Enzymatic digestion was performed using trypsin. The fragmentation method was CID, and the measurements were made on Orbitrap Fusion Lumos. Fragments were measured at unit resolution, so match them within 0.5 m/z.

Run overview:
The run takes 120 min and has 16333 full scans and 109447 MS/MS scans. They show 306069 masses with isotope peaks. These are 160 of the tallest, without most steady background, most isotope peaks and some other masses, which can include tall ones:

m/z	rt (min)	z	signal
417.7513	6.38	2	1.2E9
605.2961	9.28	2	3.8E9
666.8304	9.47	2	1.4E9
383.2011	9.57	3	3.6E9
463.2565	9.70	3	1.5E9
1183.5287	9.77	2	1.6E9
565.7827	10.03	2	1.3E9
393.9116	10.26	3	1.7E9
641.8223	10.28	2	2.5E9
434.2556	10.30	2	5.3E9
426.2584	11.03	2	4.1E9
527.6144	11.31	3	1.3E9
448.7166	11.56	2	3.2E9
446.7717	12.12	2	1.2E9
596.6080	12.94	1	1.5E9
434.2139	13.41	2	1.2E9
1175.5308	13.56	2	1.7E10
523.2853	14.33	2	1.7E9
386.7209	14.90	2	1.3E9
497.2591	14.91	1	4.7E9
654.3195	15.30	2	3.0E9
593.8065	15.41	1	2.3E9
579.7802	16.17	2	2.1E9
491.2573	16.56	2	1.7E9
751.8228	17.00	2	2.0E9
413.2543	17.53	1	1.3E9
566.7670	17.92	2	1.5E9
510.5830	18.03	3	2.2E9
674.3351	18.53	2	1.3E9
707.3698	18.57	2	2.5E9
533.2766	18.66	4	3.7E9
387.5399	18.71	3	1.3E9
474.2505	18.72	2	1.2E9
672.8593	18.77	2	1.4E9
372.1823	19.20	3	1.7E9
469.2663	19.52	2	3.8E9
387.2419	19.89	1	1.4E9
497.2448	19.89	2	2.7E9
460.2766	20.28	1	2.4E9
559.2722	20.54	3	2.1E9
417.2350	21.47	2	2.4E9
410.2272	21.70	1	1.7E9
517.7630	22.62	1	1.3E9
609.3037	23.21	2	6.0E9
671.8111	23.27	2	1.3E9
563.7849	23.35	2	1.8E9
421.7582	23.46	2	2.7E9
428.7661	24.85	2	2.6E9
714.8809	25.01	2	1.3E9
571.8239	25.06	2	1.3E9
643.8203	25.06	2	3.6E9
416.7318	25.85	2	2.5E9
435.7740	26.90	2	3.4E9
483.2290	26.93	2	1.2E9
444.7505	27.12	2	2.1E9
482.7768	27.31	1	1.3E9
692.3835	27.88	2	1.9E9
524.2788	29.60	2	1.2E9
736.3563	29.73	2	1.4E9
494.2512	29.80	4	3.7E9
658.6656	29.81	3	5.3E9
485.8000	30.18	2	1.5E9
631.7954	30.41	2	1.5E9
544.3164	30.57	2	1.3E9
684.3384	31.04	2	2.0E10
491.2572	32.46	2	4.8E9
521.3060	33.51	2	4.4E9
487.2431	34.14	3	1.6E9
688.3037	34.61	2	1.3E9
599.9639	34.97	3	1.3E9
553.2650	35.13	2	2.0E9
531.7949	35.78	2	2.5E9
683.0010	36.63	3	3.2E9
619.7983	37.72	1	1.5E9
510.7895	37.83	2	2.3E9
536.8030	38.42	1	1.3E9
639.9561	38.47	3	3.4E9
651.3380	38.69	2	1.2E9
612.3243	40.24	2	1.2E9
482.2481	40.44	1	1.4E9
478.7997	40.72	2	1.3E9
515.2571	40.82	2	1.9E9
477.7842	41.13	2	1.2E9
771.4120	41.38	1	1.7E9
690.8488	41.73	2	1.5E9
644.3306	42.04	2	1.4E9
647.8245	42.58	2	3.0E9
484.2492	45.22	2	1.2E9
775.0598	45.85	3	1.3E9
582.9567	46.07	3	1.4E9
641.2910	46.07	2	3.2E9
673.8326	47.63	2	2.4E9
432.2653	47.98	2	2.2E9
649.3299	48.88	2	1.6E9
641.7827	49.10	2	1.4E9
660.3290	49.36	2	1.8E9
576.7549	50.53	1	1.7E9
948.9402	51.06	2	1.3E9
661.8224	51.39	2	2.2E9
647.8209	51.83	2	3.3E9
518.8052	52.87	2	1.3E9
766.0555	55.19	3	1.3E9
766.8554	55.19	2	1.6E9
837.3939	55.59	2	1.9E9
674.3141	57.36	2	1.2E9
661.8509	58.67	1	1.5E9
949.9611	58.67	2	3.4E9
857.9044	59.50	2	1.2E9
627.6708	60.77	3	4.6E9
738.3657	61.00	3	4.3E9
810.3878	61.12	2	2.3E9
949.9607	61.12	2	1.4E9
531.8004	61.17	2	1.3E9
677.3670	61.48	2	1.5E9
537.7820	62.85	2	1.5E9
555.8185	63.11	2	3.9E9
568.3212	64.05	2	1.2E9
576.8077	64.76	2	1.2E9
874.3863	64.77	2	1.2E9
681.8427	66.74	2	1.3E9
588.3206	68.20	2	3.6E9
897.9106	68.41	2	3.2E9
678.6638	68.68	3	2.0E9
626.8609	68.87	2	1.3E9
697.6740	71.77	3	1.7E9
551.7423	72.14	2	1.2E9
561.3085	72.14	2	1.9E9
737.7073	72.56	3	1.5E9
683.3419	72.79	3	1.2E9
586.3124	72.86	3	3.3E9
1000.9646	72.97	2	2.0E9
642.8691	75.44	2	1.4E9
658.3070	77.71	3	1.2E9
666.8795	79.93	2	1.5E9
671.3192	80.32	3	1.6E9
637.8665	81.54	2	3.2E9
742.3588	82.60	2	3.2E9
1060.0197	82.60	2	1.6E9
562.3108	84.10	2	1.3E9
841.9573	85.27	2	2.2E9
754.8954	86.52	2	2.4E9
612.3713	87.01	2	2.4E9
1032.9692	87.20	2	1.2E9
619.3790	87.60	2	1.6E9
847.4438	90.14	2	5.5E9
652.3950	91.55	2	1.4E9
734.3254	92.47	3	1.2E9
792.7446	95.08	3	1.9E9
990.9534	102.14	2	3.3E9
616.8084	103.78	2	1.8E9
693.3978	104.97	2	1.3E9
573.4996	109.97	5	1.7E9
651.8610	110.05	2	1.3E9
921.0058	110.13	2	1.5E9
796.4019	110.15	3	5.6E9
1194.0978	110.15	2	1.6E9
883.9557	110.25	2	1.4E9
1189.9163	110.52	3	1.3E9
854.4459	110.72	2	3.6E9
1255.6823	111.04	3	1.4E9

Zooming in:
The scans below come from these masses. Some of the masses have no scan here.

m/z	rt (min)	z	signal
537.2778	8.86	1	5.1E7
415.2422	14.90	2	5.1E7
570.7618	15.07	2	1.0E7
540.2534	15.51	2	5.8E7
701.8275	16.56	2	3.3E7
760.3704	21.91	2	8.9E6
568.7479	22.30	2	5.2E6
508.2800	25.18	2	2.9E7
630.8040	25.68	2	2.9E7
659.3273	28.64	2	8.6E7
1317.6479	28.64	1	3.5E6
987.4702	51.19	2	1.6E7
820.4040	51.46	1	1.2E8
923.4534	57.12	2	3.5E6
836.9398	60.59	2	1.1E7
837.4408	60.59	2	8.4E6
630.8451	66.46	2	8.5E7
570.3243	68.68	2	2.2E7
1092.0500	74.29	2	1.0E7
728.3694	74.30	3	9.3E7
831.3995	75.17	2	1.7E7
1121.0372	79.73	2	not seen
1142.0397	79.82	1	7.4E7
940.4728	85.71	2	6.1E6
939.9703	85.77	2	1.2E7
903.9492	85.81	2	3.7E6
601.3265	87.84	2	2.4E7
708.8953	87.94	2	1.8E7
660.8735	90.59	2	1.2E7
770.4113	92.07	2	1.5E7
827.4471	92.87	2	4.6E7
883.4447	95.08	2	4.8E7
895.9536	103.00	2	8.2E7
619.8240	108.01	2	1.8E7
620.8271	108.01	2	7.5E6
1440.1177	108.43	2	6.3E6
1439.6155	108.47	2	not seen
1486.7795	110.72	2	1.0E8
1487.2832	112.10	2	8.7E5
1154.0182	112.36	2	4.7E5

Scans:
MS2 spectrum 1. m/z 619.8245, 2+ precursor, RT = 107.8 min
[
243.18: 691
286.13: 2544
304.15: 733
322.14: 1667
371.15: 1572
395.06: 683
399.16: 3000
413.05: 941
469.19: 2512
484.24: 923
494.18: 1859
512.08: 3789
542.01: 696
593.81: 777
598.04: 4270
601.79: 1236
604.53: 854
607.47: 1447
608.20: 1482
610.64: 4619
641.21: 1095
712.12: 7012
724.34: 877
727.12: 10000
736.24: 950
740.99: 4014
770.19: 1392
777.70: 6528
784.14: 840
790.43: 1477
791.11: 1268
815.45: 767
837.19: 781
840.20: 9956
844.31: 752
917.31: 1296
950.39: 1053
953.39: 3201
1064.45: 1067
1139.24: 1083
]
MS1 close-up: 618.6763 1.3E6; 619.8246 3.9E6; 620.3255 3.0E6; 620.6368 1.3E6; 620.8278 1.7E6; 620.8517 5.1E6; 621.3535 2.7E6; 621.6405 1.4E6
Assigned peaks: 286.13 (b(3)+) | 304.15 (y(2)-H2O+) | 322.14 (y(2)+) | 371.15 (a(4)+) | 399.16 (b(4)+) | 469.19 (y(3)+) | 484.24 (a(5)+) | 494.18 (b(5)-H2O+) | 512.08 (b(5)+) | 542.01 (y(8)++) | 598.04 (y(4)+) | 610.64 (parent-H2O++) | 641.21 (b(6)+) | 727.12 (y(5)+) | 770.19 (b(7)+) | 840.20 (y(6)+) | 917.31 (b(8)+) | 953.39 (y(7)+) | 1064.45 (b(9)+) | 1139.24 (y(9)+)
Interpretation: VGEILEEFFR
P(correct): 99%

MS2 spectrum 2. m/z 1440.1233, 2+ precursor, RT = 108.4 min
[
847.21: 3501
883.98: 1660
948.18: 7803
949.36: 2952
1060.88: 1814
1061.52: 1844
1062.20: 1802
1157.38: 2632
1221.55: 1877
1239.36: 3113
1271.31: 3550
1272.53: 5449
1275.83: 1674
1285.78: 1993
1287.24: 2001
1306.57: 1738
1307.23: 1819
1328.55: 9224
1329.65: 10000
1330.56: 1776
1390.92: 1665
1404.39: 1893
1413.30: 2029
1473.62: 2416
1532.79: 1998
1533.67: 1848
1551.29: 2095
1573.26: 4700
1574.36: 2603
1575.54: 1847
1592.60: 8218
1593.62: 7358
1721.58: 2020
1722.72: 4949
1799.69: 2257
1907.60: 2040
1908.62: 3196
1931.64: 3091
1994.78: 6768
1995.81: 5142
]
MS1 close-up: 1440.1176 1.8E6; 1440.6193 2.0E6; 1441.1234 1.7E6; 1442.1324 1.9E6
Assigned peaks: 847.21 (y(7)+) | 883.98 (b(7)+) | 948.18 (y(8)+) | 949.36 (y(8)+ isotope) | 1061.52 (y(9)+) | 1062.20 (y(18)++) | 1157.38 (b(9)+ or y(10)-NH3+) | 1271.31 (y(11)+) | 1328.55 (y(12)+) | 1592.60 (y(14)+) | 1593.62 (y(14)+ isotope) | 1721.58 (y(15)+) | 1799.69 (b(15)-H2O+) | 1907.60 (y(16)+) | 1994.78 (y(17)+) | 1995.81 (y(17)+ isotope)
Interpretation: YESEDMESWEYTGPLLTEEEDGIR at M+1
P(correct): 90%

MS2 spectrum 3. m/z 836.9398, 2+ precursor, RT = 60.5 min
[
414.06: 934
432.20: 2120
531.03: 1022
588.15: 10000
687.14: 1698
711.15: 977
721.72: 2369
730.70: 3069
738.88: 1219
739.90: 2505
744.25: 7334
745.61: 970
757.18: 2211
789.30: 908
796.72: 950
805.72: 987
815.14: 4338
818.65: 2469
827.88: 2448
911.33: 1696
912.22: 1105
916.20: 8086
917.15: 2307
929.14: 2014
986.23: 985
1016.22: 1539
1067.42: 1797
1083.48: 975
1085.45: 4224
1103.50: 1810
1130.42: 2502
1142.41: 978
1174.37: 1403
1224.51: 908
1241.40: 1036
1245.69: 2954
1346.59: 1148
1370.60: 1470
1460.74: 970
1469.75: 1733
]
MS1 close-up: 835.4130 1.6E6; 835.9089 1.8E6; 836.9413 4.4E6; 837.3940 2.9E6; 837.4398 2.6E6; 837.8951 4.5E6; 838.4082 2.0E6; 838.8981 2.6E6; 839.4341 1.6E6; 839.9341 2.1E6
Assigned peaks: 414.06 (y(4)-H2O+) | 432.20 (y(4)+) | 531.03 (y(5)+) | 588.15 (y(6)+) | 687.14 (y(7)+) | 730.70 (y(15)++) | 744.25 (y(8)+) | 757.18 (b(7)+) | 815.14 (y(9)+) | 827.88 (parent-H2O++) | 911.33 (b(9)-H2O+) | 916.20 (y(10)+) | 917.15 (y(10)+ isotope) | 929.14 (b(9)+) | 986.23 (b(10)+) | 1067.42 (b(11)-H2O+) | 1085.45 (b(11)+) | 1130.42 (y(12)+) | 1142.41 (b(12)+) | 1224.51 (b(13)-NH3+) | 1241.40 (b(13)+) | 1245.69 (y(13)+) | 1346.59 (y(14)+) | 1370.60 (b(14)+) | 1460.74 (y(15)+) | 1469.75 (b(15)+)
Interpretation: LVNTDDVTAGVGVEVGK
P(correct): 99%

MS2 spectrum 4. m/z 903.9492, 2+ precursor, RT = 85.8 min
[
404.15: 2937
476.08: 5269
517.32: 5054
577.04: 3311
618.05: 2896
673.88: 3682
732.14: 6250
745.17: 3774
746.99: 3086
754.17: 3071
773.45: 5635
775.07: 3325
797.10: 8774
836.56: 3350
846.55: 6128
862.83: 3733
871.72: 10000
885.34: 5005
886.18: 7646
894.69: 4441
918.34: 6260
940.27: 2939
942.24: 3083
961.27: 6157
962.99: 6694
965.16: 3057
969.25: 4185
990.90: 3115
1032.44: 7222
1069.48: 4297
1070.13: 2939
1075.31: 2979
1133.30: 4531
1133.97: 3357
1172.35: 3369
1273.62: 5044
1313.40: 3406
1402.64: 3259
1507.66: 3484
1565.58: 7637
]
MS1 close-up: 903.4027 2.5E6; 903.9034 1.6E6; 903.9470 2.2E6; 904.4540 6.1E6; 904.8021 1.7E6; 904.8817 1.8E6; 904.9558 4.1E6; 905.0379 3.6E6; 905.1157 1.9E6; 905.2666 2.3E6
Assigned peaks: 404.15 (y(3)+) | 517.32 (y(4)+) | 618.05 (y(5)+) | 732.14 (y(6)+) | 754.17 (y(13)++) | 775.07 (b(7)+) | 894.69 (parent-H2O++) | 918.34 (y(7)+) | 1032.44 (y(8)+) | 1075.31 (b(9)+) | 1133.30 (y(9)+) | 1507.66 (y(13)+)
Interpretation: WLGGM(+15.99)LTNWNTIQTR
P(correct): 99%

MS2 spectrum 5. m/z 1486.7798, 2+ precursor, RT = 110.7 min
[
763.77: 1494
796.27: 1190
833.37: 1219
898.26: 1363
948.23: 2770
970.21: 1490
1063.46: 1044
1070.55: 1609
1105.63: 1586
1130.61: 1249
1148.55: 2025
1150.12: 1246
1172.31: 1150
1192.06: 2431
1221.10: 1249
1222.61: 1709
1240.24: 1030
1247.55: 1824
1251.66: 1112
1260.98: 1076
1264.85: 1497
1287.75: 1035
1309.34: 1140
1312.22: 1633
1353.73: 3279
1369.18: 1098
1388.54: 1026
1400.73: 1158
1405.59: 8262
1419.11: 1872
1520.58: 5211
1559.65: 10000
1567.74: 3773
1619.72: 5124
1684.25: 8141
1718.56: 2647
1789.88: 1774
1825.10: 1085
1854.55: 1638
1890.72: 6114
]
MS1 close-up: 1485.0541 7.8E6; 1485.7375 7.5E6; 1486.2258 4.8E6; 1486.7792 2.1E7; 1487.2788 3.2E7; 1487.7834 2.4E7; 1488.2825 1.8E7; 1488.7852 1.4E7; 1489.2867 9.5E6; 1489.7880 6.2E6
Assigned peaks: 833.37 (y(7)+) | 948.23 (y(8)+) | 1148.55 (y(10)+) | 1247.55 (y(11)+) | 1353.73 (b(14)+) | 1388.54 (y(13)-NH3+) | 1405.59 (y(13)+) | 1520.58 (y(14)+) | 1567.74 (b(16)+) | 1619.72 (y(15)+) | 1718.56 (y(16)+) | 1789.88 (y(17)+) | 1825.10 (b(19)+) | 1890.72 (y(18)+)
Interpretation: IPTPTGSTTILTAVVDGTVTVDQINEAMK
P(correct): 90%

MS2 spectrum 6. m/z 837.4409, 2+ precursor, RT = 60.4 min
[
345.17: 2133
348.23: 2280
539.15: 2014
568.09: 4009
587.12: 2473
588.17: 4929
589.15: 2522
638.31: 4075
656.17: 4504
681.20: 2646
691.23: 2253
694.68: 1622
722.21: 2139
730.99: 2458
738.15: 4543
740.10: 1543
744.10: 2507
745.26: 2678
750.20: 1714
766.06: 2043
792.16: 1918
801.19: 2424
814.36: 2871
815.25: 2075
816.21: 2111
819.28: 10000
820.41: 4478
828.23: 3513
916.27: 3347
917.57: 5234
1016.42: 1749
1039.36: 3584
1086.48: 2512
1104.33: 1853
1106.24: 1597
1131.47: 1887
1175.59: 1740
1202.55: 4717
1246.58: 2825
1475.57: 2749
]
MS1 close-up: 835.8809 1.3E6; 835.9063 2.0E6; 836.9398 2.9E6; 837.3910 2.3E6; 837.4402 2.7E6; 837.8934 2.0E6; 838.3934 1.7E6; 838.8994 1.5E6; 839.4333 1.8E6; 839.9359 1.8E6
Assigned peaks: 588.17 (y(6)+) | 589.15 (y(6)+ isotope) | 730.99 (y(15)++) | 740.10 (b(7)-NH3+) | 744.10 (y(8)+) | 828.23 (parent-H2O++) | 916.27 (y(10)+)
Interpretation: LVNTDDVTAGVGVEVGK at M+1
P(correct): 60%
Alternatives: SFIHHSHFQIHKR - 5%; something else - 35%
The evidence is split between these peptides.

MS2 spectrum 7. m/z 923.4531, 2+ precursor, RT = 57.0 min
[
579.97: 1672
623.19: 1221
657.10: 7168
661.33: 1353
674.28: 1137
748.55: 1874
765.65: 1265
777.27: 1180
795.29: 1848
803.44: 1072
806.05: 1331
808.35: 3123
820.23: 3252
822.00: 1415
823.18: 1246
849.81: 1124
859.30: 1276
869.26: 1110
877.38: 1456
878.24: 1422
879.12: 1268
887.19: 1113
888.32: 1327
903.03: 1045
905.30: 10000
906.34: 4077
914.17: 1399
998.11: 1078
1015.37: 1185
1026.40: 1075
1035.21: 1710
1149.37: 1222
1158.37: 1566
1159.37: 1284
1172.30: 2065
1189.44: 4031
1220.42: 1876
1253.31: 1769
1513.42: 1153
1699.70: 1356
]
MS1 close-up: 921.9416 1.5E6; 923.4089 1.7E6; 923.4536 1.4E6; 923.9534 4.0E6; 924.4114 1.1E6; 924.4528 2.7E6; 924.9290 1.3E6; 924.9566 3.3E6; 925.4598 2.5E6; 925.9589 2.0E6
Assigned peaks: 657.10 (y(6)+) | 765.65 (y(13)++) | 820.23 (y(7)+) | 914.17 (parent-H2O++) | 1026.40 (b(9)+) | 1035.21 (y(9)+) | 1149.37 (y(10)+) | 1172.30 (b(10)-NH3+) | 1189.44 (b(10)+) | 1220.42 (y(11)+) | 1699.70 (b(15)+)
Interpretation: TTLFYANSQYPDQAVK
P(correct): 99%

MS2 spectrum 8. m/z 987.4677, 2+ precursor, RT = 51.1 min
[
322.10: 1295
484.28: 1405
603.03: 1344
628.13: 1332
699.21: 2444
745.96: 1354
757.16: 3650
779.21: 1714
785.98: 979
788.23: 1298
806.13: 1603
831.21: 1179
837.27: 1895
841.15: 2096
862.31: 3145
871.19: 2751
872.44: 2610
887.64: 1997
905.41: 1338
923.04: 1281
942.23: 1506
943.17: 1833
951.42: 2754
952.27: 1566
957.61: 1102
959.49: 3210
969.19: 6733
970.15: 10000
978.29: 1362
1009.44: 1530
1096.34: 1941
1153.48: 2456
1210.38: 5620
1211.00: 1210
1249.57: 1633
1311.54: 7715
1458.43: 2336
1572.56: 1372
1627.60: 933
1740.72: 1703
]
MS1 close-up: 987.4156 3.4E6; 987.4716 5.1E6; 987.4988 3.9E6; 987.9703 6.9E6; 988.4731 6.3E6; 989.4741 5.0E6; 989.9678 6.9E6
Assigned peaks: 484.28 (y(4)+) | 699.21 (y(6)+) | 837.27 (y(15)++) | 862.31 (y(7)+) | 978.29 (parent-H2O++) | 1009.44 (y(8)+) | 1096.34 (y(9)+) | 1153.48 (y(10)+) | 1210.38 (y(11)+) | 1311.54 (y(12)+) | 1458.43 (y(13)+) | 1572.56 (y(14)+) | 1627.60 (b(16)+) | 1740.72 (b(17)+)
Interpretation: AGATTNFTGGSFYTNHLSK
P(correct): 99%

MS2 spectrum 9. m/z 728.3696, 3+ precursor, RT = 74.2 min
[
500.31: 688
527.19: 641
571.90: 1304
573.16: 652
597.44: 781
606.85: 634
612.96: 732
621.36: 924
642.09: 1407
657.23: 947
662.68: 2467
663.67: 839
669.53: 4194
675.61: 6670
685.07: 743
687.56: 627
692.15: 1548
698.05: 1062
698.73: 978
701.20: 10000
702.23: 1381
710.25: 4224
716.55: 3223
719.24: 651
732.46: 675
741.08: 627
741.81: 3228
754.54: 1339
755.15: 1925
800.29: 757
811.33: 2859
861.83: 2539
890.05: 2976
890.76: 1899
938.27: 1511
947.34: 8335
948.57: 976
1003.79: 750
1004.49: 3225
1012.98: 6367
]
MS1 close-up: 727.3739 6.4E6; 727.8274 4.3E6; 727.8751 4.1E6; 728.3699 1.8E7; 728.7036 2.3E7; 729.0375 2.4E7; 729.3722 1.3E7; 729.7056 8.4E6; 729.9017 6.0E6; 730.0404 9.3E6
Assigned peaks: 606.85 (b(12)++) | 657.23 (b(7)-H2O+) | 662.68 (y(12)++) | 692.15 (b(14)++) | 698.73 (y(13)++) | 701.20 (y(6)+) | 702.23 (y(6)+ isotope) | 741.81 (b(15)++) | 755.15 (y(14)++) | 800.29 (y(7)+) | 811.33 (y(15)++) | 861.83 (y(16)++) | 890.76 (y(17)++) | 947.34 (y(18)++) | 1012.98 (y(19)++)
Interpretation: SAMNGTILAHTDGNVPNLMVK
P(correct): 99%

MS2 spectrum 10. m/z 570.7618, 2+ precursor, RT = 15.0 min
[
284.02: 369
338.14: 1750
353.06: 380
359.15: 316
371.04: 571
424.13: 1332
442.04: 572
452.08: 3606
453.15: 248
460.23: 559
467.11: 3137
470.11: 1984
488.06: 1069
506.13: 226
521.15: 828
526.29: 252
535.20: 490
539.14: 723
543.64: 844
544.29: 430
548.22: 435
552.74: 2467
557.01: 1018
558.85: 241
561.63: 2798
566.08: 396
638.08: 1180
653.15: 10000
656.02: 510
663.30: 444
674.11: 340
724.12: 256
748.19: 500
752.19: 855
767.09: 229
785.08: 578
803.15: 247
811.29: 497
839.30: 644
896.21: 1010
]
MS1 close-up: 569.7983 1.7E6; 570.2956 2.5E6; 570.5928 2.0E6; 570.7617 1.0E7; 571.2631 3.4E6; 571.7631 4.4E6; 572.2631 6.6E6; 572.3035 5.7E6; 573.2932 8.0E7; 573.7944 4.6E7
Assigned peaks: 284.02 (b(3)-H2O+) | 338.14 (y(2)+) | 371.04 (b(4)-H2O+) | 467.11 (y(3)+) | 470.11 (b(5)-H2O+) | 488.06 (b(5)+) | 506.13 (y(9)++) | 548.22 (y(4)-H2O+) | 557.01 (b(6)-H2O+) | 561.63 (parent-H2O++) | 566.08 (y(4)+) | 653.15 (y(5)+) | 674.11 (b(7)+) | 752.19 (y(6)+) | 803.15 (b(8)+) | 839.30 (y(7)+)
Interpretation: EGDSVSVEYR
P(correct): 99%

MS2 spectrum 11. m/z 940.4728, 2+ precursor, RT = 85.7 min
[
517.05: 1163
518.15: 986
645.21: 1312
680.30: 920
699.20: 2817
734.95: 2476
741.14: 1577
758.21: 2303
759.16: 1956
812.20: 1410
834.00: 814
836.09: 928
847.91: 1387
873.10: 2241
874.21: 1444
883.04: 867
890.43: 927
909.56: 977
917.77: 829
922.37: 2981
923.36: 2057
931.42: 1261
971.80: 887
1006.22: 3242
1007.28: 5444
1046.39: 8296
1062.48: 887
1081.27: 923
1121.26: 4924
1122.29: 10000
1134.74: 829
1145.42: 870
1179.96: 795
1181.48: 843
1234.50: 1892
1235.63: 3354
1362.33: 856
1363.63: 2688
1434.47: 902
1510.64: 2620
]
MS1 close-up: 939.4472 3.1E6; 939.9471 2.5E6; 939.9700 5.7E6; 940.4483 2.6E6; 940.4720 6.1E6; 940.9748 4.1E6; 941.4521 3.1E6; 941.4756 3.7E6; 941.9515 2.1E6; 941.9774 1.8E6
Assigned peaks: 517.05 (y(5)+ or b(5)+) | 645.21 (b(6)+) | 680.30 (y(6)+) | 741.14 (b(7)-NH3+) | 758.21 (b(7)+) | 873.10 (b(8)+) | 874.21 (b(8)+ isotope) | 1006.22 (y(9)+) | 1121.26 (y(10)+) | 1181.48 (b(11)-H2O+) | 1234.50 (y(11)+) | 1362.33 (y(12)+ or b(12)+)
Interpretation: GQALFQIDPTQYAAAER at M+1
P(correct): 95%

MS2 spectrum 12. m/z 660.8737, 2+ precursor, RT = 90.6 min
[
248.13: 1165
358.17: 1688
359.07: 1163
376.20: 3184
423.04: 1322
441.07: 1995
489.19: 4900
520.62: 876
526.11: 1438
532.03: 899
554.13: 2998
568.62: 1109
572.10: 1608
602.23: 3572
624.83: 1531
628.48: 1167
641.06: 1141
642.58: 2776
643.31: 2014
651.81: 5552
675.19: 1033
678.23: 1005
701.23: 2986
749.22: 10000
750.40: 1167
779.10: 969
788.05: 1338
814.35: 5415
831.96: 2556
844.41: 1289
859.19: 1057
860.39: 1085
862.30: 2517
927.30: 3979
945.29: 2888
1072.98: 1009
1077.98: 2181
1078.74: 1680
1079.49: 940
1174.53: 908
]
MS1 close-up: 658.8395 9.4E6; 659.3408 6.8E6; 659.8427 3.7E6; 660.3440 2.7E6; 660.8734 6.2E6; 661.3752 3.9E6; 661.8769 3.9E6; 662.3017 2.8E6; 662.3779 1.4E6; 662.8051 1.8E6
Assigned peaks: 248.13 (y(2)+) | 376.20 (y(3)+) | 441.07 (b(4)-H2O+) | 489.19 (y(4)+) | 554.13 (b(5)-H2O+) | 572.10 (b(5)+) | 602.23 (y(5)+) | 651.81 (parent-H2O++) | 701.23 (b(6)-H2O+) | 749.22 (y(6)+) | 750.40 (y(6)+ isotope) | 814.35 (b(7)-H2O+) | 844.41 (y(7)-H2O+) | 862.30 (y(7)+) | 927.30 (b(8)-H2O+) | 945.29 (b(8)+) | 1174.53 (b(10)+)
Interpretation: ELSEIFLLQTK
P(correct): 99%

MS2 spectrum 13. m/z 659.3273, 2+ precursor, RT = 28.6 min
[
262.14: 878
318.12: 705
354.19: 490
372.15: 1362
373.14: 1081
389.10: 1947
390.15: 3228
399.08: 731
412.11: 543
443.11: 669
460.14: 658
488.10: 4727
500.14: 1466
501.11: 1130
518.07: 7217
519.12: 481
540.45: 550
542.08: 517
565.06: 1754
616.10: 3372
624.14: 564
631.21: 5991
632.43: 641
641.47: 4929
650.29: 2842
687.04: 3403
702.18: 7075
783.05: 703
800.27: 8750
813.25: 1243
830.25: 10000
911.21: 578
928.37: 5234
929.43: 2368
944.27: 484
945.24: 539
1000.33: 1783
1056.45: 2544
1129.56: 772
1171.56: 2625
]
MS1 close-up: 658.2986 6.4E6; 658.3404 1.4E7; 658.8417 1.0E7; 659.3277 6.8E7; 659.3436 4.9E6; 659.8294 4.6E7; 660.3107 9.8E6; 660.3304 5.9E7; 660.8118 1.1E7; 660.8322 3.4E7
Assigned peaks: 262.14 (y(2)+) | 318.12 (b(3)+) | 372.15 (y(3)-H2O+) | 389.10 (b(4)+) | 390.15 (y(3)+) | 460.14 (a(5)+) | 488.10 (b(5)+) | 500.14 (y(4)-H2O+) | 518.07 (y(4)+) | 519.12 (y(4)+ isotope) | 565.06 (y(10)++) | 616.10 (b(6)+) | 631.21 (y(5)+) | 650.29 (parent-H2O++) | 687.04 (b(7)+) | 702.18 (y(6)+) | 800.27 (b(8)+) | 813.25 (y(7)-NH3+) | 830.25 (y(7)+) | 928.37 (b(9)+) | 1000.33 (y(9)+) | 1056.45 (b(10)+) | 1129.56 (y(10)+) | 1171.56 (b(11)+)
Interpretation: GMEAVQALQQDK
P(correct): 99%

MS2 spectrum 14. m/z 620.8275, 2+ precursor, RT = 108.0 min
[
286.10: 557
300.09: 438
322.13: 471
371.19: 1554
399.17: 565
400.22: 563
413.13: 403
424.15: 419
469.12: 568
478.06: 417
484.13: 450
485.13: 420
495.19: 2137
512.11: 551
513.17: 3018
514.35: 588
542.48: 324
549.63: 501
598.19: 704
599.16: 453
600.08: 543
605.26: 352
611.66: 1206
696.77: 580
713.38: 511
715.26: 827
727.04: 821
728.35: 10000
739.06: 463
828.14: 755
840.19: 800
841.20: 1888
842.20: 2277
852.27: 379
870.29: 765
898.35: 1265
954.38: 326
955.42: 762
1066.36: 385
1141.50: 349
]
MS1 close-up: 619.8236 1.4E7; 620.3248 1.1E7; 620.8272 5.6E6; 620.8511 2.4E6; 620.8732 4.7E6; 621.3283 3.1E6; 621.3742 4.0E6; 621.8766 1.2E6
Assigned peaks: 286.10 (b(3)+) | 322.13 (y(2)+) | 371.19 (a(4)+) | 399.17 (b(4)+) | 469.12 (y(3)+) | 495.19 (b(5)-NH3+) | 512.11 (b(5)+) | 598.19 (y(4)+) | 611.66 (parent-NH3++) | 727.04 (y(5)+) | 840.19 (y(6)+)
Interpretation: VGEILEEFFR at M+2
P(correct): 90%

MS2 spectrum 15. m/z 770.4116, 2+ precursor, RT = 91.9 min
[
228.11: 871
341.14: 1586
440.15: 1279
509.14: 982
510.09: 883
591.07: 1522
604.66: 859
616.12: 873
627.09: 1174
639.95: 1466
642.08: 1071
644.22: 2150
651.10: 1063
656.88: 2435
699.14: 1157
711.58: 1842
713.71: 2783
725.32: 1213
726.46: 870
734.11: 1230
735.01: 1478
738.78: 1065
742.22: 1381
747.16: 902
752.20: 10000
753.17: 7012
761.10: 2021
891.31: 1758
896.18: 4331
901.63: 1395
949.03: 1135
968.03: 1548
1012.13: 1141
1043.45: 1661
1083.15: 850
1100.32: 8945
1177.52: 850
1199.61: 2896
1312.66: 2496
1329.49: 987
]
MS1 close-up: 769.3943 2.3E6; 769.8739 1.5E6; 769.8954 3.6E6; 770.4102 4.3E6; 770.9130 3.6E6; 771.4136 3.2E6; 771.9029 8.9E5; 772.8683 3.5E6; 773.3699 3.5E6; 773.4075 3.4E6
Assigned peaks: 228.11 (b(2)+) | 341.14 (b(3)+) | 440.15 (b(4)+) | 591.07 (y(5)+) | 616.12 (a(6)+) | 627.09 (b(6)-NH3+) | 644.22 (b(6)+) | 656.88 (y(12)++) | 761.10 (parent-H2O++) | 896.18 (y(8)+) | 1043.45 (y(9)+) | 1100.32 (y(10)+) | 1177.52 (b(11)+) | 1199.61 (y(11)+) | 1312.66 (y(12)+)
Interpretation: VQLVGFGTFEVTSR
P(correct): 99%

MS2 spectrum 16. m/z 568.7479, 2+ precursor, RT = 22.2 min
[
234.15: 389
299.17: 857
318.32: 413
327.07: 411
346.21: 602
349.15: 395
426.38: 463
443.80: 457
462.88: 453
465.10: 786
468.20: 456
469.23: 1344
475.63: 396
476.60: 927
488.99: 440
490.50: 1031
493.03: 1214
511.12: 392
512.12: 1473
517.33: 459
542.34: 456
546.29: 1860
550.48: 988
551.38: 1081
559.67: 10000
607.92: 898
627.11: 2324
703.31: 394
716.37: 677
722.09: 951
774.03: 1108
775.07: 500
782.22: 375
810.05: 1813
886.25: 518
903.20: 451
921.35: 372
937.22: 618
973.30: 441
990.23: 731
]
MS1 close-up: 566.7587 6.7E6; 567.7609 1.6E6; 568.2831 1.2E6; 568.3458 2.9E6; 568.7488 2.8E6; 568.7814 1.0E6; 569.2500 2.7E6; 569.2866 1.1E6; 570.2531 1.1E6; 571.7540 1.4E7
Assigned peaks: 234.15 (y(2)+) | 349.15 (y(3)+) | 469.23 (y(7)++) | 493.03 (b(4)-NH3+) | 512.12 (y(4)+) | 559.67 (parent-H2O++) | 627.11 (y(5)+) | 774.03 (y(6)+) | 775.07 (y(6)+ isotope) | 886.25 (b(7)-NH3+) | 903.20 (b(7)+) | 937.22 (y(7)+) | 973.30 (b(8)-NH3+) | 990.23 (b(8)+)
Interpretation: QAYFDYDSK
P(correct): 99%

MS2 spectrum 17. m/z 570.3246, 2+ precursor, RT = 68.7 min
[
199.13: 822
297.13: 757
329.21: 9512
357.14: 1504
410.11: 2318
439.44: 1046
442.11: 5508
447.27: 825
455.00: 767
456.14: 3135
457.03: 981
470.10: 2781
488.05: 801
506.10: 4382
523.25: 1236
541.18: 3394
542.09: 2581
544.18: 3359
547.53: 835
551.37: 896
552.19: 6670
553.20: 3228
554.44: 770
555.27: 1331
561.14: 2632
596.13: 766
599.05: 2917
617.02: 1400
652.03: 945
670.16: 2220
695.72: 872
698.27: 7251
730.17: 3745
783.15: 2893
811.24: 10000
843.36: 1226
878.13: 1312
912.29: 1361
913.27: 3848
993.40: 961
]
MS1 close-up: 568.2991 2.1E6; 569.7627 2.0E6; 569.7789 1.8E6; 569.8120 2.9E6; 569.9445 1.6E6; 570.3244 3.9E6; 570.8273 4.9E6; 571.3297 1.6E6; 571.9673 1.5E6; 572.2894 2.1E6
Assigned peaks: 329.21 (y(3)+ or a(3)+) | 357.14 (b(3)+) | 442.11 (y(4)+) | 447.27 (y(8)-H2O++) | 456.14 (y(8)++) | 470.10 (b(4)+) | 541.18 (y(5)+) | 561.14 (parent-H2O++) | 599.05 (b(5)+) | 670.16 (y(6)+) | 698.27 (b(6)+) | 783.15 (y(7)+) | 811.24 (b(7)+)
Interpretation: DIQLEVIPGR
P(correct): 99%

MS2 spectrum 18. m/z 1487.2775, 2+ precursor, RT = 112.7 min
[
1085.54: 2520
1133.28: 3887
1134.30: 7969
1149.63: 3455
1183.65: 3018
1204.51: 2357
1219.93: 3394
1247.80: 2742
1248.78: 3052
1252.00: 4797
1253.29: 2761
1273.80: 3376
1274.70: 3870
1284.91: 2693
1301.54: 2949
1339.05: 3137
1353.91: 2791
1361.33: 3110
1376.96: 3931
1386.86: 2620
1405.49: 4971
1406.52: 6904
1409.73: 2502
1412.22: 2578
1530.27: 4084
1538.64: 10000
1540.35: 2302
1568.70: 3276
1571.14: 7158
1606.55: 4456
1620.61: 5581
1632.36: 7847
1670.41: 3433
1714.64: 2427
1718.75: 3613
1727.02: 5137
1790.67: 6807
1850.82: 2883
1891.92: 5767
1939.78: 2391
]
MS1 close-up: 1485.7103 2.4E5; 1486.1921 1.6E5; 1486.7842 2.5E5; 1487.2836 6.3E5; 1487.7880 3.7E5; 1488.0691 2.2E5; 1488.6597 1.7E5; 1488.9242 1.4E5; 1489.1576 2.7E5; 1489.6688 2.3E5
Assigned peaks: 1149.63 (y(10)+) | 1183.65 (b(12)+) | 1204.51 (y(23)++) | 1248.78 (y(11)+) | 1353.91 (b(14)+) | 1406.52 (y(13)+) | 1620.61 (y(15)+) | 1790.67 (y(17)+) | 1891.92 (y(18)+)
Interpretation: IPTPTGSTTILTAVVDGTVTVDQIN(+0.98)EAMK
P(correct): 30%
Alternatives: IPTPTGSTTILTAVVDGTVTVDQ(+0.98)INEAMK - 5%; something else - 65%

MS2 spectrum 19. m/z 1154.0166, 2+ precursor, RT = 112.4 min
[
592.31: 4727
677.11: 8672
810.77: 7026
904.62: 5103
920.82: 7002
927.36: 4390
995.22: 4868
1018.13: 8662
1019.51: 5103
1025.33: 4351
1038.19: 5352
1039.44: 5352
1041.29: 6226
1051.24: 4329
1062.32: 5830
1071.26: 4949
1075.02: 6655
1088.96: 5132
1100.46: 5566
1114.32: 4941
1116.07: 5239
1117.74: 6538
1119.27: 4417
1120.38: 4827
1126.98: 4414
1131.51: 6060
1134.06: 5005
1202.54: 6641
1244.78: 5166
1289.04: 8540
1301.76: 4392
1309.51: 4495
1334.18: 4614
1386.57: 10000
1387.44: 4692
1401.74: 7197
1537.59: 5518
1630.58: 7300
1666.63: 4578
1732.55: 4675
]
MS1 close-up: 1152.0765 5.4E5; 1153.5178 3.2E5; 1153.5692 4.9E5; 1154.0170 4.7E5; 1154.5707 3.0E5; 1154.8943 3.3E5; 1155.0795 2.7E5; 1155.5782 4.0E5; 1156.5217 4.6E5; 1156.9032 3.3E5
Assigned peaks: 677.11 (y(5)+) | 1039.44 (y(17)++) | 1062.32 (b(8)+) | 1131.51 (y(9)+) | 1244.78 (y(10)+) | 1732.55 (y(14)+)
Interpretation: C(+125.05)DMVDDEELLELVEMEIR at M+1
P(correct): 70%
Alternatives: something else - 30%

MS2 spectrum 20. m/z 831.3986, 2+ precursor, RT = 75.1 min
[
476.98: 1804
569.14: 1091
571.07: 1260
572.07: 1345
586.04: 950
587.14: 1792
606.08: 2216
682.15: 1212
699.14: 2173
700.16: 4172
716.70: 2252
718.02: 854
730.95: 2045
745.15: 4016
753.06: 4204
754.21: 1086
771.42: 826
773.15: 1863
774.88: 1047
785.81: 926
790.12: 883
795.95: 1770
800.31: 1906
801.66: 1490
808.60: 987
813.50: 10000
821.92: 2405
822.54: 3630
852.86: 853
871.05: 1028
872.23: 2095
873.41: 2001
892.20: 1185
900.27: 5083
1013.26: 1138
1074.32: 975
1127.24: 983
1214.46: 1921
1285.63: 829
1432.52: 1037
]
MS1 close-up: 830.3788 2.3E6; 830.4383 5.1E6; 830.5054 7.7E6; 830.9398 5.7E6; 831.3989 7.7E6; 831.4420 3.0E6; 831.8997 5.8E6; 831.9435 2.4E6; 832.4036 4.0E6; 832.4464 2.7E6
Assigned peaks: 476.98 (y(4)+) | 606.08 (y(5)+) | 716.70 (y(12)++) | 745.15 (b(7)-NH3+) | 753.06 (y(6)+) | 754.21 (y(6)+ isotope) | 822.54 (parent-H2O++) | 892.20 (b(8)-NH3+) | 900.27 (y(7)+) | 1013.26 (y(8)+) | 1127.24 (y(9)+) | 1214.46 (y(10)+) | 1285.63 (y(11)+) | 1432.52 (y(12)+)
Interpretation: QTFASNLFFENSTR
P(correct): 99%

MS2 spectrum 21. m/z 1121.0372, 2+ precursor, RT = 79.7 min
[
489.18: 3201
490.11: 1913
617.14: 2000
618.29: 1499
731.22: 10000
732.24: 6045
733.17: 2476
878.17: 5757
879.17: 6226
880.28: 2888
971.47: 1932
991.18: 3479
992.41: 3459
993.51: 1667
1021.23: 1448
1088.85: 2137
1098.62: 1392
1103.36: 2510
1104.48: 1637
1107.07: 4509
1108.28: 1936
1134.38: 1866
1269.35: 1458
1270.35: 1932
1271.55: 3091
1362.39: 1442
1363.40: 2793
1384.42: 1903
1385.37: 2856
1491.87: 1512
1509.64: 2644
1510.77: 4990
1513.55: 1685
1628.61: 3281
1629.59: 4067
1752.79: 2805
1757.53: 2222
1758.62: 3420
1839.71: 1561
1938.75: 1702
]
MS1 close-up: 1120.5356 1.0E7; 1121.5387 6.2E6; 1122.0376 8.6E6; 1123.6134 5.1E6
Assigned peaks: 489.18 (y(4)+) | 617.14 (y(5)+) | 731.22 (y(6)+) | 732.24 (y(6)+ isotope) | 878.17 (y(7)+) | 879.17 (y(14)++) | 971.47 (y(16)++ or b(9)+) | 991.18 (y(8)+) | 1021.23 (y(17)++) | 1134.38 (b(10)+) | 1269.35 (y(10)+) | 1362.39 (b(12)+) | 1384.42 (y(11)+) | 1509.64 (b(13)+) | 1513.55 (y(12)+) | 1628.61 (y(13)+) | 1629.59 (y(13)+ isotope) | 1757.53 (y(14)+)
Interpretation: AQVALEDEN(+0.98)YDLFNQSVQR at M+1
P(correct): 80%
Alternatives: something else - 20%

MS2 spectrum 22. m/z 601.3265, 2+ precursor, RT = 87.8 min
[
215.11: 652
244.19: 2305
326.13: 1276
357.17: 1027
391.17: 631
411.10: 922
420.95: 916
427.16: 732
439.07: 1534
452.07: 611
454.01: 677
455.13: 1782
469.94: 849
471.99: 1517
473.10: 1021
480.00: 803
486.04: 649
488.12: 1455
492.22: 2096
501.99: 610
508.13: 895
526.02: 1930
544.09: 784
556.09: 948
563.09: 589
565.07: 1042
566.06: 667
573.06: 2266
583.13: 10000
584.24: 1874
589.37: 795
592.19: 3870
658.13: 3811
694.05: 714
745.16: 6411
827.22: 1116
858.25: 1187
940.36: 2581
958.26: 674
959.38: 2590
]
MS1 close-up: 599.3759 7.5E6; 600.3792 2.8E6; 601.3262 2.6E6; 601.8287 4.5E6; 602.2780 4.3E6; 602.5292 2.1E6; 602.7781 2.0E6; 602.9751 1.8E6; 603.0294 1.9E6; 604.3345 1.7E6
Assigned peaks: 215.11 (a(2)+) | 244.19 (y(2)+) | 326.13 (b(3)-H2O+) | 357.17 (y(3)+) | 439.07 (b(4)-H2O+) | 454.01 (y(4)-H2O+) | 455.13 (y(4)-NH3+) | 471.99 (y(4)+) | 480.00 (y(8)++) | 526.02 (b(5)-H2O+) | 544.09 (b(5)+) | 592.19 (parent-H2O++) | 658.13 (y(5)+) | 745.16 (y(6)+) | 827.22 (b(7)-H2O+) | 858.25 (y(7)+) | 940.36 (b(8)-H2O+) | 958.26 (b(8)+) | 959.38 (y(8)+)
Interpretation: ELTLSWDLPK
P(correct): 99%

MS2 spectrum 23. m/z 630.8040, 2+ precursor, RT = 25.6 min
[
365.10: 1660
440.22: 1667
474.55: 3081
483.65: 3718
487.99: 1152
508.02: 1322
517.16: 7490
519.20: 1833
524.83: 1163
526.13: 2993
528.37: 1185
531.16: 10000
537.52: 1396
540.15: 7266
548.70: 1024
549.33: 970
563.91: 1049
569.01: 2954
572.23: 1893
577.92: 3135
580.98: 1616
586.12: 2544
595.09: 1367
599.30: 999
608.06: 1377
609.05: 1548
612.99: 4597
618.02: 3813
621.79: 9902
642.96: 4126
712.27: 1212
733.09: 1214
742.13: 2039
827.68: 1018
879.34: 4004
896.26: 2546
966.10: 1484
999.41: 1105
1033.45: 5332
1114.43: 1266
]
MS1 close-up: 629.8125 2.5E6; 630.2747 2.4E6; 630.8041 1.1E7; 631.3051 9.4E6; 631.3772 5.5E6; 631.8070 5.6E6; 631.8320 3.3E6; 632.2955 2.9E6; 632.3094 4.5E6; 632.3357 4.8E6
Assigned peaks: 365.10 (b(3)+) | 483.65 (b(8)++) | 517.16 (y(8)++) | 519.20 (y(4)+) | 540.15 (b(9)++) | 618.02 (y(5)+) | 621.79 (parent-H2O++) | 642.96 (b(5)+) | 733.09 (y(6)+) | 742.13 (b(6)+) | 879.34 (b(7)+) | 896.26 (y(7)+) | 1033.45 (y(8)+)
Interpretation: VQHYDVHSLY
P(correct): 99%

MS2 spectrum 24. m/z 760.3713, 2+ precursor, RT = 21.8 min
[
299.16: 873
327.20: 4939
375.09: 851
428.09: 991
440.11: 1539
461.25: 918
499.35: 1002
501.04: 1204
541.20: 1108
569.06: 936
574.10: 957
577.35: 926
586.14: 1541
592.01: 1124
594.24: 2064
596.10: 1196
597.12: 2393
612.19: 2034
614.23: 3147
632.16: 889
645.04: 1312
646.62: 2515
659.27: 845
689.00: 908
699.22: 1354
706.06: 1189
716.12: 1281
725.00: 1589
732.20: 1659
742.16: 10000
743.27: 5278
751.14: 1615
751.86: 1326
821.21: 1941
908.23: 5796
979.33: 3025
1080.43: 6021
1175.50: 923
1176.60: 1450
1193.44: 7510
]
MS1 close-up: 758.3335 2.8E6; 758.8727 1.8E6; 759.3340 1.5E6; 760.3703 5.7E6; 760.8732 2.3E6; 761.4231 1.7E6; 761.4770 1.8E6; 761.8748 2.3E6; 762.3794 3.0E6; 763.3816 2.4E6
Assigned peaks: 299.16 (a(3)+) | 327.20 (b(3)+) | 440.11 (b(4)+) | 541.20 (b(5)+) | 574.10 (y(5)-H2O+) | 592.01 (y(5)+) | 594.24 (b(6)-H2O+) | 597.12 (y(11)++) | 612.19 (b(6)+) | 646.62 (y(12)++) | 699.22 (b(7)+) | 706.06 (y(6)+) | 751.14 (parent-H2O++) | 821.21 (y(7)+) | 908.23 (y(8)+) | 979.33 (y(9)+) | 1080.43 (y(10)+) | 1175.50 (y(11)-H2O+) | 1193.44 (y(11)+)
Interpretation: NLVITASDNSDTNR
P(correct): 99%

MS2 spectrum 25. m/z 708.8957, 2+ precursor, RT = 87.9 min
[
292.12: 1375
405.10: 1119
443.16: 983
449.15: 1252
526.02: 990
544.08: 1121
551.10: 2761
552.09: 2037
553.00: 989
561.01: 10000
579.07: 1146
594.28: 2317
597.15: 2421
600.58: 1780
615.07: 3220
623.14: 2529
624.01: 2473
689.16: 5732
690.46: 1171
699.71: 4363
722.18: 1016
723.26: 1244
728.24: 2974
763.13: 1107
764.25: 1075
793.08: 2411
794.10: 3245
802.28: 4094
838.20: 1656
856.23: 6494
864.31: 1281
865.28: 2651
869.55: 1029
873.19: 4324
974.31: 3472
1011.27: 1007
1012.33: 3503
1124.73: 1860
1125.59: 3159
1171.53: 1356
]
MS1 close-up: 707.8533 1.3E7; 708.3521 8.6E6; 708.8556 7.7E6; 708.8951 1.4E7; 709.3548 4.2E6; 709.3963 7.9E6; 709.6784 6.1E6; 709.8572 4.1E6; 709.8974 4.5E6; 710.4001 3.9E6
Assigned peaks: 443.16 (b(4)+) | 526.02 (b(5)-H2O+) | 544.08 (b(5)+) | 561.01 (y(5)+) | 597.15 (b(6)-H2O+) | 600.58 (y(11)++) | 615.07 (b(6)+) | 689.16 (y(6)+) | 699.71 (parent-H2O++) | 728.24 (b(7)+) | 802.28 (y(7)+) | 838.20 (b(8)-H2O+) | 856.23 (b(8)+) | 873.19 (y(8)+) | 974.31 (y(9)+) | 1171.53 (b(11)+)
Interpretation: SELLTALQPAFAR
P(correct): 99%

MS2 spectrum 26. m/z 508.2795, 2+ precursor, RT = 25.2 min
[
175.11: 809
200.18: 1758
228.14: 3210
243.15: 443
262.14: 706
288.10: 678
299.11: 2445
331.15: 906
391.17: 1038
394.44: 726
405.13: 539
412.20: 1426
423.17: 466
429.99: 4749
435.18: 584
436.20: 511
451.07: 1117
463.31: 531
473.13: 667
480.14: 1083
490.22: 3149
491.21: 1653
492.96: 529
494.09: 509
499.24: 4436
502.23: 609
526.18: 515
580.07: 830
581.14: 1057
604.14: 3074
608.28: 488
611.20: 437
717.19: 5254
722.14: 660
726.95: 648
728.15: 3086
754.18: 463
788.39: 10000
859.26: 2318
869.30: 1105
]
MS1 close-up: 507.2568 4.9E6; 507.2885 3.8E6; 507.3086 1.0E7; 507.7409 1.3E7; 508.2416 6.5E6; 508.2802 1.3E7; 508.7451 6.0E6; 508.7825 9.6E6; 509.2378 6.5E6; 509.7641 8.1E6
Assigned peaks: 175.11 (y(1)+) | 200.18 (a(2)+) | 228.14 (b(2)+) | 262.14 (y(2)+) | 299.11 (b(3)+) | 391.17 (y(3)+) | 412.20 (b(4)+) | 473.13 (y(4)-NH3+) | 490.22 (y(4)+) | 499.24 (parent-H2O++) | 526.18 (b(5)+) | 604.14 (y(5)+) | 608.28 (b(6)-NH3+) | 717.19 (y(6)+) | 788.39 (y(7)+)
Interpretation: NLALNVESR
P(correct): 99%

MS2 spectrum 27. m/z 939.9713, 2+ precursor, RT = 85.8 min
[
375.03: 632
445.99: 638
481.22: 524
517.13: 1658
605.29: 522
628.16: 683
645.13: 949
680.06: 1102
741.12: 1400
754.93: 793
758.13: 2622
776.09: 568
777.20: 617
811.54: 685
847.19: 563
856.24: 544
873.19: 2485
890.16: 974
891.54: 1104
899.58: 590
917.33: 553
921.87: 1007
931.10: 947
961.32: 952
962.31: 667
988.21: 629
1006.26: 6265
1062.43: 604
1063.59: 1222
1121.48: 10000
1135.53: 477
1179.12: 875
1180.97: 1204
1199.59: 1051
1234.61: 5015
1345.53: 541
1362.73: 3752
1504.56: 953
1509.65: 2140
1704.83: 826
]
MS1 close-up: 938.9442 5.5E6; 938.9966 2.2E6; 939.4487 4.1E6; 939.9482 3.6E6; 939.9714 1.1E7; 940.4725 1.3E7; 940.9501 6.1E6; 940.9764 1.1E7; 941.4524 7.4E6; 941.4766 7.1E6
Assigned peaks: 375.03 (y(3)+) | 445.99 (y(4)+) | 517.13 (y(5)+ or b(5)+) | 628.16 (b(6)-NH3+) | 645.13 (b(6)+) | 680.06 (y(6)+) | 741.12 (b(7)-NH3+) | 758.13 (b(7)+) | 847.19 (y(15)++) | 856.24 (b(8)-NH3+) | 873.19 (b(8)+) | 931.10 (parent-H2O++) | 988.21 (y(9)-H2O+) | 1006.26 (y(9)+) | 1121.48 (y(10)+) | 1199.59 (b(11)+) | 1234.61 (y(11)+) | 1362.73 (y(12)+) | 1504.56 (b(14)+) | 1509.65 (y(13)+) | 1704.83 (b(16)+)
Interpretation: GQALFQIDPTQYAAAER
P(correct): 99%

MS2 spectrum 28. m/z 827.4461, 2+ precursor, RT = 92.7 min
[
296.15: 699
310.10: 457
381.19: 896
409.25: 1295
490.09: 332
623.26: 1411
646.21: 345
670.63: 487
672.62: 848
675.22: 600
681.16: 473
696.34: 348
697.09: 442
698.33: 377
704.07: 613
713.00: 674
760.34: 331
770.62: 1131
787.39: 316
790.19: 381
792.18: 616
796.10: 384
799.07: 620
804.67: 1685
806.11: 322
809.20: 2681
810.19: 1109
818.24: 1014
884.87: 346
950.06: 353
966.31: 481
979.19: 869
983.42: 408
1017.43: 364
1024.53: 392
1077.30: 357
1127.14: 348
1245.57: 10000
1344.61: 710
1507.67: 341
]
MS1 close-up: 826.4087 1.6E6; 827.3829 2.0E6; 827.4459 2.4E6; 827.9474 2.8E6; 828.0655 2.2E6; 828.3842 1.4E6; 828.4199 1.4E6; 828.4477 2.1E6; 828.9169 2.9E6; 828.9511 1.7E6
Assigned peaks: 310.10 (b(3)+) | 381.19 (a(4)+) | 409.25 (b(4)+) | 490.09 (y(4)+) | 623.26 (y(11)++) | 672.62 (y(12)++) | 770.62 (y(14)++) | 818.24 (parent-H2O++) | 1245.57 (y(11)+) | 1344.61 (y(12)+) | 1507.67 (b(14)+)
Interpretation: LPVVPANMQTIIDDK
P(correct): 99%

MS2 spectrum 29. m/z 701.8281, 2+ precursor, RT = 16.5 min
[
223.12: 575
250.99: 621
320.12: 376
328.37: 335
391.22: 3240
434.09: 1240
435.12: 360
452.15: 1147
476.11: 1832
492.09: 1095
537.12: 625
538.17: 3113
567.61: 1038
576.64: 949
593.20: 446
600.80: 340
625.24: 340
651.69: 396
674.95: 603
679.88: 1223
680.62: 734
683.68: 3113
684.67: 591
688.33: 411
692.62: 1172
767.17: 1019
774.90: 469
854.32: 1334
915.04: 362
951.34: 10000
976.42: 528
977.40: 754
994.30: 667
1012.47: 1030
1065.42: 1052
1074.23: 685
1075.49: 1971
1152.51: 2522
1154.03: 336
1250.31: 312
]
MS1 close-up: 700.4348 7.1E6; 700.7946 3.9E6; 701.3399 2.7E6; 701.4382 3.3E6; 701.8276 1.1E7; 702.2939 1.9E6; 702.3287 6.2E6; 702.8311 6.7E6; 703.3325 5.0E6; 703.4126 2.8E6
Assigned peaks: 223.12 (a(2)+) | 250.99 (b(2)+) | 320.12 (b(3)-H2O+) | 391.22 (y(3)+) | 434.09 (b(4)-H2O+) | 452.15 (b(4)+) | 476.11 (y(9)++) | 492.09 (y(4)+) | 567.61 (y(11)-H2O++) | 576.64 (y(11)++) | 593.20 (y(5)+) | 692.62 (parent-H2O++) | 767.17 (y(7)+) | 854.32 (y(8)+) | 951.34 (y(9)+) | 994.30 (b(10)-H2O+) | 1012.47 (b(10)+) | 1065.42 (y(10)+) | 1152.51 (y(11)+)
Interpretation: YSSNPSSSTTPFK
P(correct): 99%

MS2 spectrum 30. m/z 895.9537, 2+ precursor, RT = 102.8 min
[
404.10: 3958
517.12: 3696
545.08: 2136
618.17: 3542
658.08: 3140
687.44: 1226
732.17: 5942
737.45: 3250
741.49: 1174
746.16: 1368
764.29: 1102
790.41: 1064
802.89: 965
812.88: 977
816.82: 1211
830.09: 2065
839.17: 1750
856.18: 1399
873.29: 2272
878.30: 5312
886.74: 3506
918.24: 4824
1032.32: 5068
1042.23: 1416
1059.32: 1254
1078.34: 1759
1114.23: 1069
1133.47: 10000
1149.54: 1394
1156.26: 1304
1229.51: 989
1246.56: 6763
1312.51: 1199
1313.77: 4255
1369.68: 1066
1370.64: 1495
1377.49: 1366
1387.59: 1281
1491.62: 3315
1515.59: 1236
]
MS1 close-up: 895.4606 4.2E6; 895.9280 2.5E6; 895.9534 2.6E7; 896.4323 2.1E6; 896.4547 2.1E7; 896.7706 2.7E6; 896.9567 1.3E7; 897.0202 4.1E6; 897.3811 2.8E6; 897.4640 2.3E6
Compared with scan 4, this peptide measures about 15.99 Da lighter. The peaks in common include scan 4's y(3)+, y(4)+, y(5)+, y(6)+, y(7)+, y(8)+ and y(9)+. Shifted by that mass, divided by the ion's charge: that scan's b(9)+ to 1059.32, y(13)+ to 1491.62, y(13)++ to 746.16.
Assigned peaks: 404.10 (y(3)+) | 517.12 (y(4)+) | 545.08 (b(5)+) | 618.17 (y(5)+) | 658.08 (b(6)+) | 732.17 (y(6)+) | 746.16 (y(13)++) | 802.89 (y(14)++) | 856.18 (b(8)-NH3+) | 873.29 (b(8)+) | 886.74 (parent-H2O++) | 918.24 (y(7)+) | 1032.32 (y(8)+) | 1042.23 (b(9)-NH3+) | 1059.32 (b(9)+) | 1133.47 (y(9)+) | 1156.26 (b(10)-NH3+) | 1229.51 (y(10)-NH3+) | 1246.56 (y(10)+) | 1377.49 (y(11)+) | 1387.59 (b(12)+) | 1491.62 (y(13)+) | 1515.59 (b(13)+)
Interpretation: WLGGMLTNWNTIQTR
P(correct): 99%

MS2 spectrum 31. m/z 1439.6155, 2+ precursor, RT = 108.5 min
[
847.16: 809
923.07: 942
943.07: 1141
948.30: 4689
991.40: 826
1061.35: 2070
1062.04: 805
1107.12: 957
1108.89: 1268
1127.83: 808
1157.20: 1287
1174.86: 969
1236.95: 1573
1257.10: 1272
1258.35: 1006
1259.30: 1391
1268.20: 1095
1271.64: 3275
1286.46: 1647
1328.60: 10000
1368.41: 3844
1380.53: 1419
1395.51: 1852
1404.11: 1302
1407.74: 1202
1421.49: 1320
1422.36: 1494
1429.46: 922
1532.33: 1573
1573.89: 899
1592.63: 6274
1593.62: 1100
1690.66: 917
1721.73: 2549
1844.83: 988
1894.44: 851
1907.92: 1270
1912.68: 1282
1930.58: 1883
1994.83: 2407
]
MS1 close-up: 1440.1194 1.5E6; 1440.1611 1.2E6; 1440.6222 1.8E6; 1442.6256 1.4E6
Assigned peaks: 847.16 (y(7)+) | 948.30 (y(8)+) | 1061.35 (y(9)+) | 1127.83 (y(19)++) | 1157.20 (b(9)+) | 1258.35 (a(10)+) | 1268.20 (b(10)-H2O+) | 1271.64 (y(11)+) | 1286.46 (b(10)+) | 1328.60 (y(12)+) | 1421.49 (a(11)+) | 1429.46 (y(13)+) | 1532.33 (b(12)-H2O+) | 1592.63 (y(14)+) | 1593.62 (y(14)+ isotope) | 1721.73 (y(15)+) | 1907.92 (y(16)+) | 1912.68 (b(16)-H2O+) | 1930.58 (b(16)+) | 1994.83 (y(17)+)
Interpretation: YESEDMESWEYTGPLLTEEEDGIR
P(correct): 99%

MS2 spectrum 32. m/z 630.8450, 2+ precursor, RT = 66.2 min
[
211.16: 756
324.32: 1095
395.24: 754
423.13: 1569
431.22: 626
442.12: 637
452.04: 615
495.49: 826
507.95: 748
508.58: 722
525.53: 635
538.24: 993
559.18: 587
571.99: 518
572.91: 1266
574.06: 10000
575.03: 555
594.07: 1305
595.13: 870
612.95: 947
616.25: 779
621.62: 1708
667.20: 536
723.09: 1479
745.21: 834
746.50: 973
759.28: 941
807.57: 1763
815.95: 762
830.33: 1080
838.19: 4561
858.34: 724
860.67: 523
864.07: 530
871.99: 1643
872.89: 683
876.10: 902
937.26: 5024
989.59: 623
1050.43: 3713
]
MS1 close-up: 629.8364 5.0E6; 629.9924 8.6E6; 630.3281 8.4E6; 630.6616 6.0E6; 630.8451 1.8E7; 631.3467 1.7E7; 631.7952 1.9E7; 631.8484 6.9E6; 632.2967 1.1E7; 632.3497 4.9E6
Assigned peaks: 211.16 (b(2)+) | 324.32 (b(3)+) | 395.24 (a(4)+) | 423.13 (b(4)+) | 431.22 (y(4)+) | 538.24 (b(5)+) | 574.06 (y(10)++) | 594.07 (y(5)+) | 621.62 (parent-H2O++) | 667.20 (b(6)+) | 723.09 (y(6)+) | 830.33 (b(7)+) | 838.19 (y(7)+) | 937.26 (y(8)+) | 1050.43 (y(9)+)
Interpretation: LPIVDEYGNLK
P(correct): 99%

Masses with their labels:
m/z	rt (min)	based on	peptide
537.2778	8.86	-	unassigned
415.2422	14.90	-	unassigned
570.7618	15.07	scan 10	EGDSVSVEYR
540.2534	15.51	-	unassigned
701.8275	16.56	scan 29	YSSNPSSSTTPFK
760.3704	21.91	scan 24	NLVITASDNSDTNR
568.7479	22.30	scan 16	QAYFDYDSK
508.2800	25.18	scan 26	NLALNVESR
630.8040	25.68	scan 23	VQHYDVHSLY
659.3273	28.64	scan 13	GMEAVQALQQDK
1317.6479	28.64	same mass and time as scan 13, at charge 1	GMEAVQALQQDK
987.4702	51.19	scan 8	AGATTNFTGGSFYTNHLSK
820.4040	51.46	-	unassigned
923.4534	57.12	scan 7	TTLFYANSQYPDQAVK
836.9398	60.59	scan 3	LVNTDDVTAGVGVEVGK
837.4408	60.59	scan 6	LVNTDDVTAGVGVEVGK at M+1 (uncertain)
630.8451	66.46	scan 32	LPIVDEYGNLK
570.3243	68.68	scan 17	DIQLEVIPGR
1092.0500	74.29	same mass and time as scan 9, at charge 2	SAMNGTILAHTDGNVPNLMVK
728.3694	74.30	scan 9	SAMNGTILAHTDGNVPNLMVK
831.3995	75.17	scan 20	QTFASNLFFENSTR
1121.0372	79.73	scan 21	AQVALEDEN(+0.98)YDLFNQSVQR at M+1 (uncertain)
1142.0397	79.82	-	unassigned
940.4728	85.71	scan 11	GQALFQIDPTQYAAAER at M+1
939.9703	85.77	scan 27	GQALFQIDPTQYAAAER
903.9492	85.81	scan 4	WLGGM(+15.99)LTNWNTIQTR
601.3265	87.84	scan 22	ELTLSWDLPK
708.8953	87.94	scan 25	SELLTALQPAFAR
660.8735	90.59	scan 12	ELSEIFLLQTK
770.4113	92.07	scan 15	VQLVGFGTFEVTSR
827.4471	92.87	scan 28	LPVVPANMQTIIDDK
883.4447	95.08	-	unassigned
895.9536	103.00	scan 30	WLGGMLTNWNTIQTR
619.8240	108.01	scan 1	VGEILEEFFR
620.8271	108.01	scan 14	VGEILEEFFR at M+2
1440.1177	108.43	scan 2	YESEDMESWEYTGPLLTEEEDGIR at M+1
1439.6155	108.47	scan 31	YESEDMESWEYTGPLLTEEEDGIR
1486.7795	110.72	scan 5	IPTPTGSTTILTAVVDGTVTVDQINEAMK
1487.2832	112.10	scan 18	IPTPTGSTTILTAVVDGTVTVDQIN(+0.98)EAMK (only a guess)
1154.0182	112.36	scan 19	C(+125.05)DMVDDEELLELVEMEIR at M+1 (uncertain)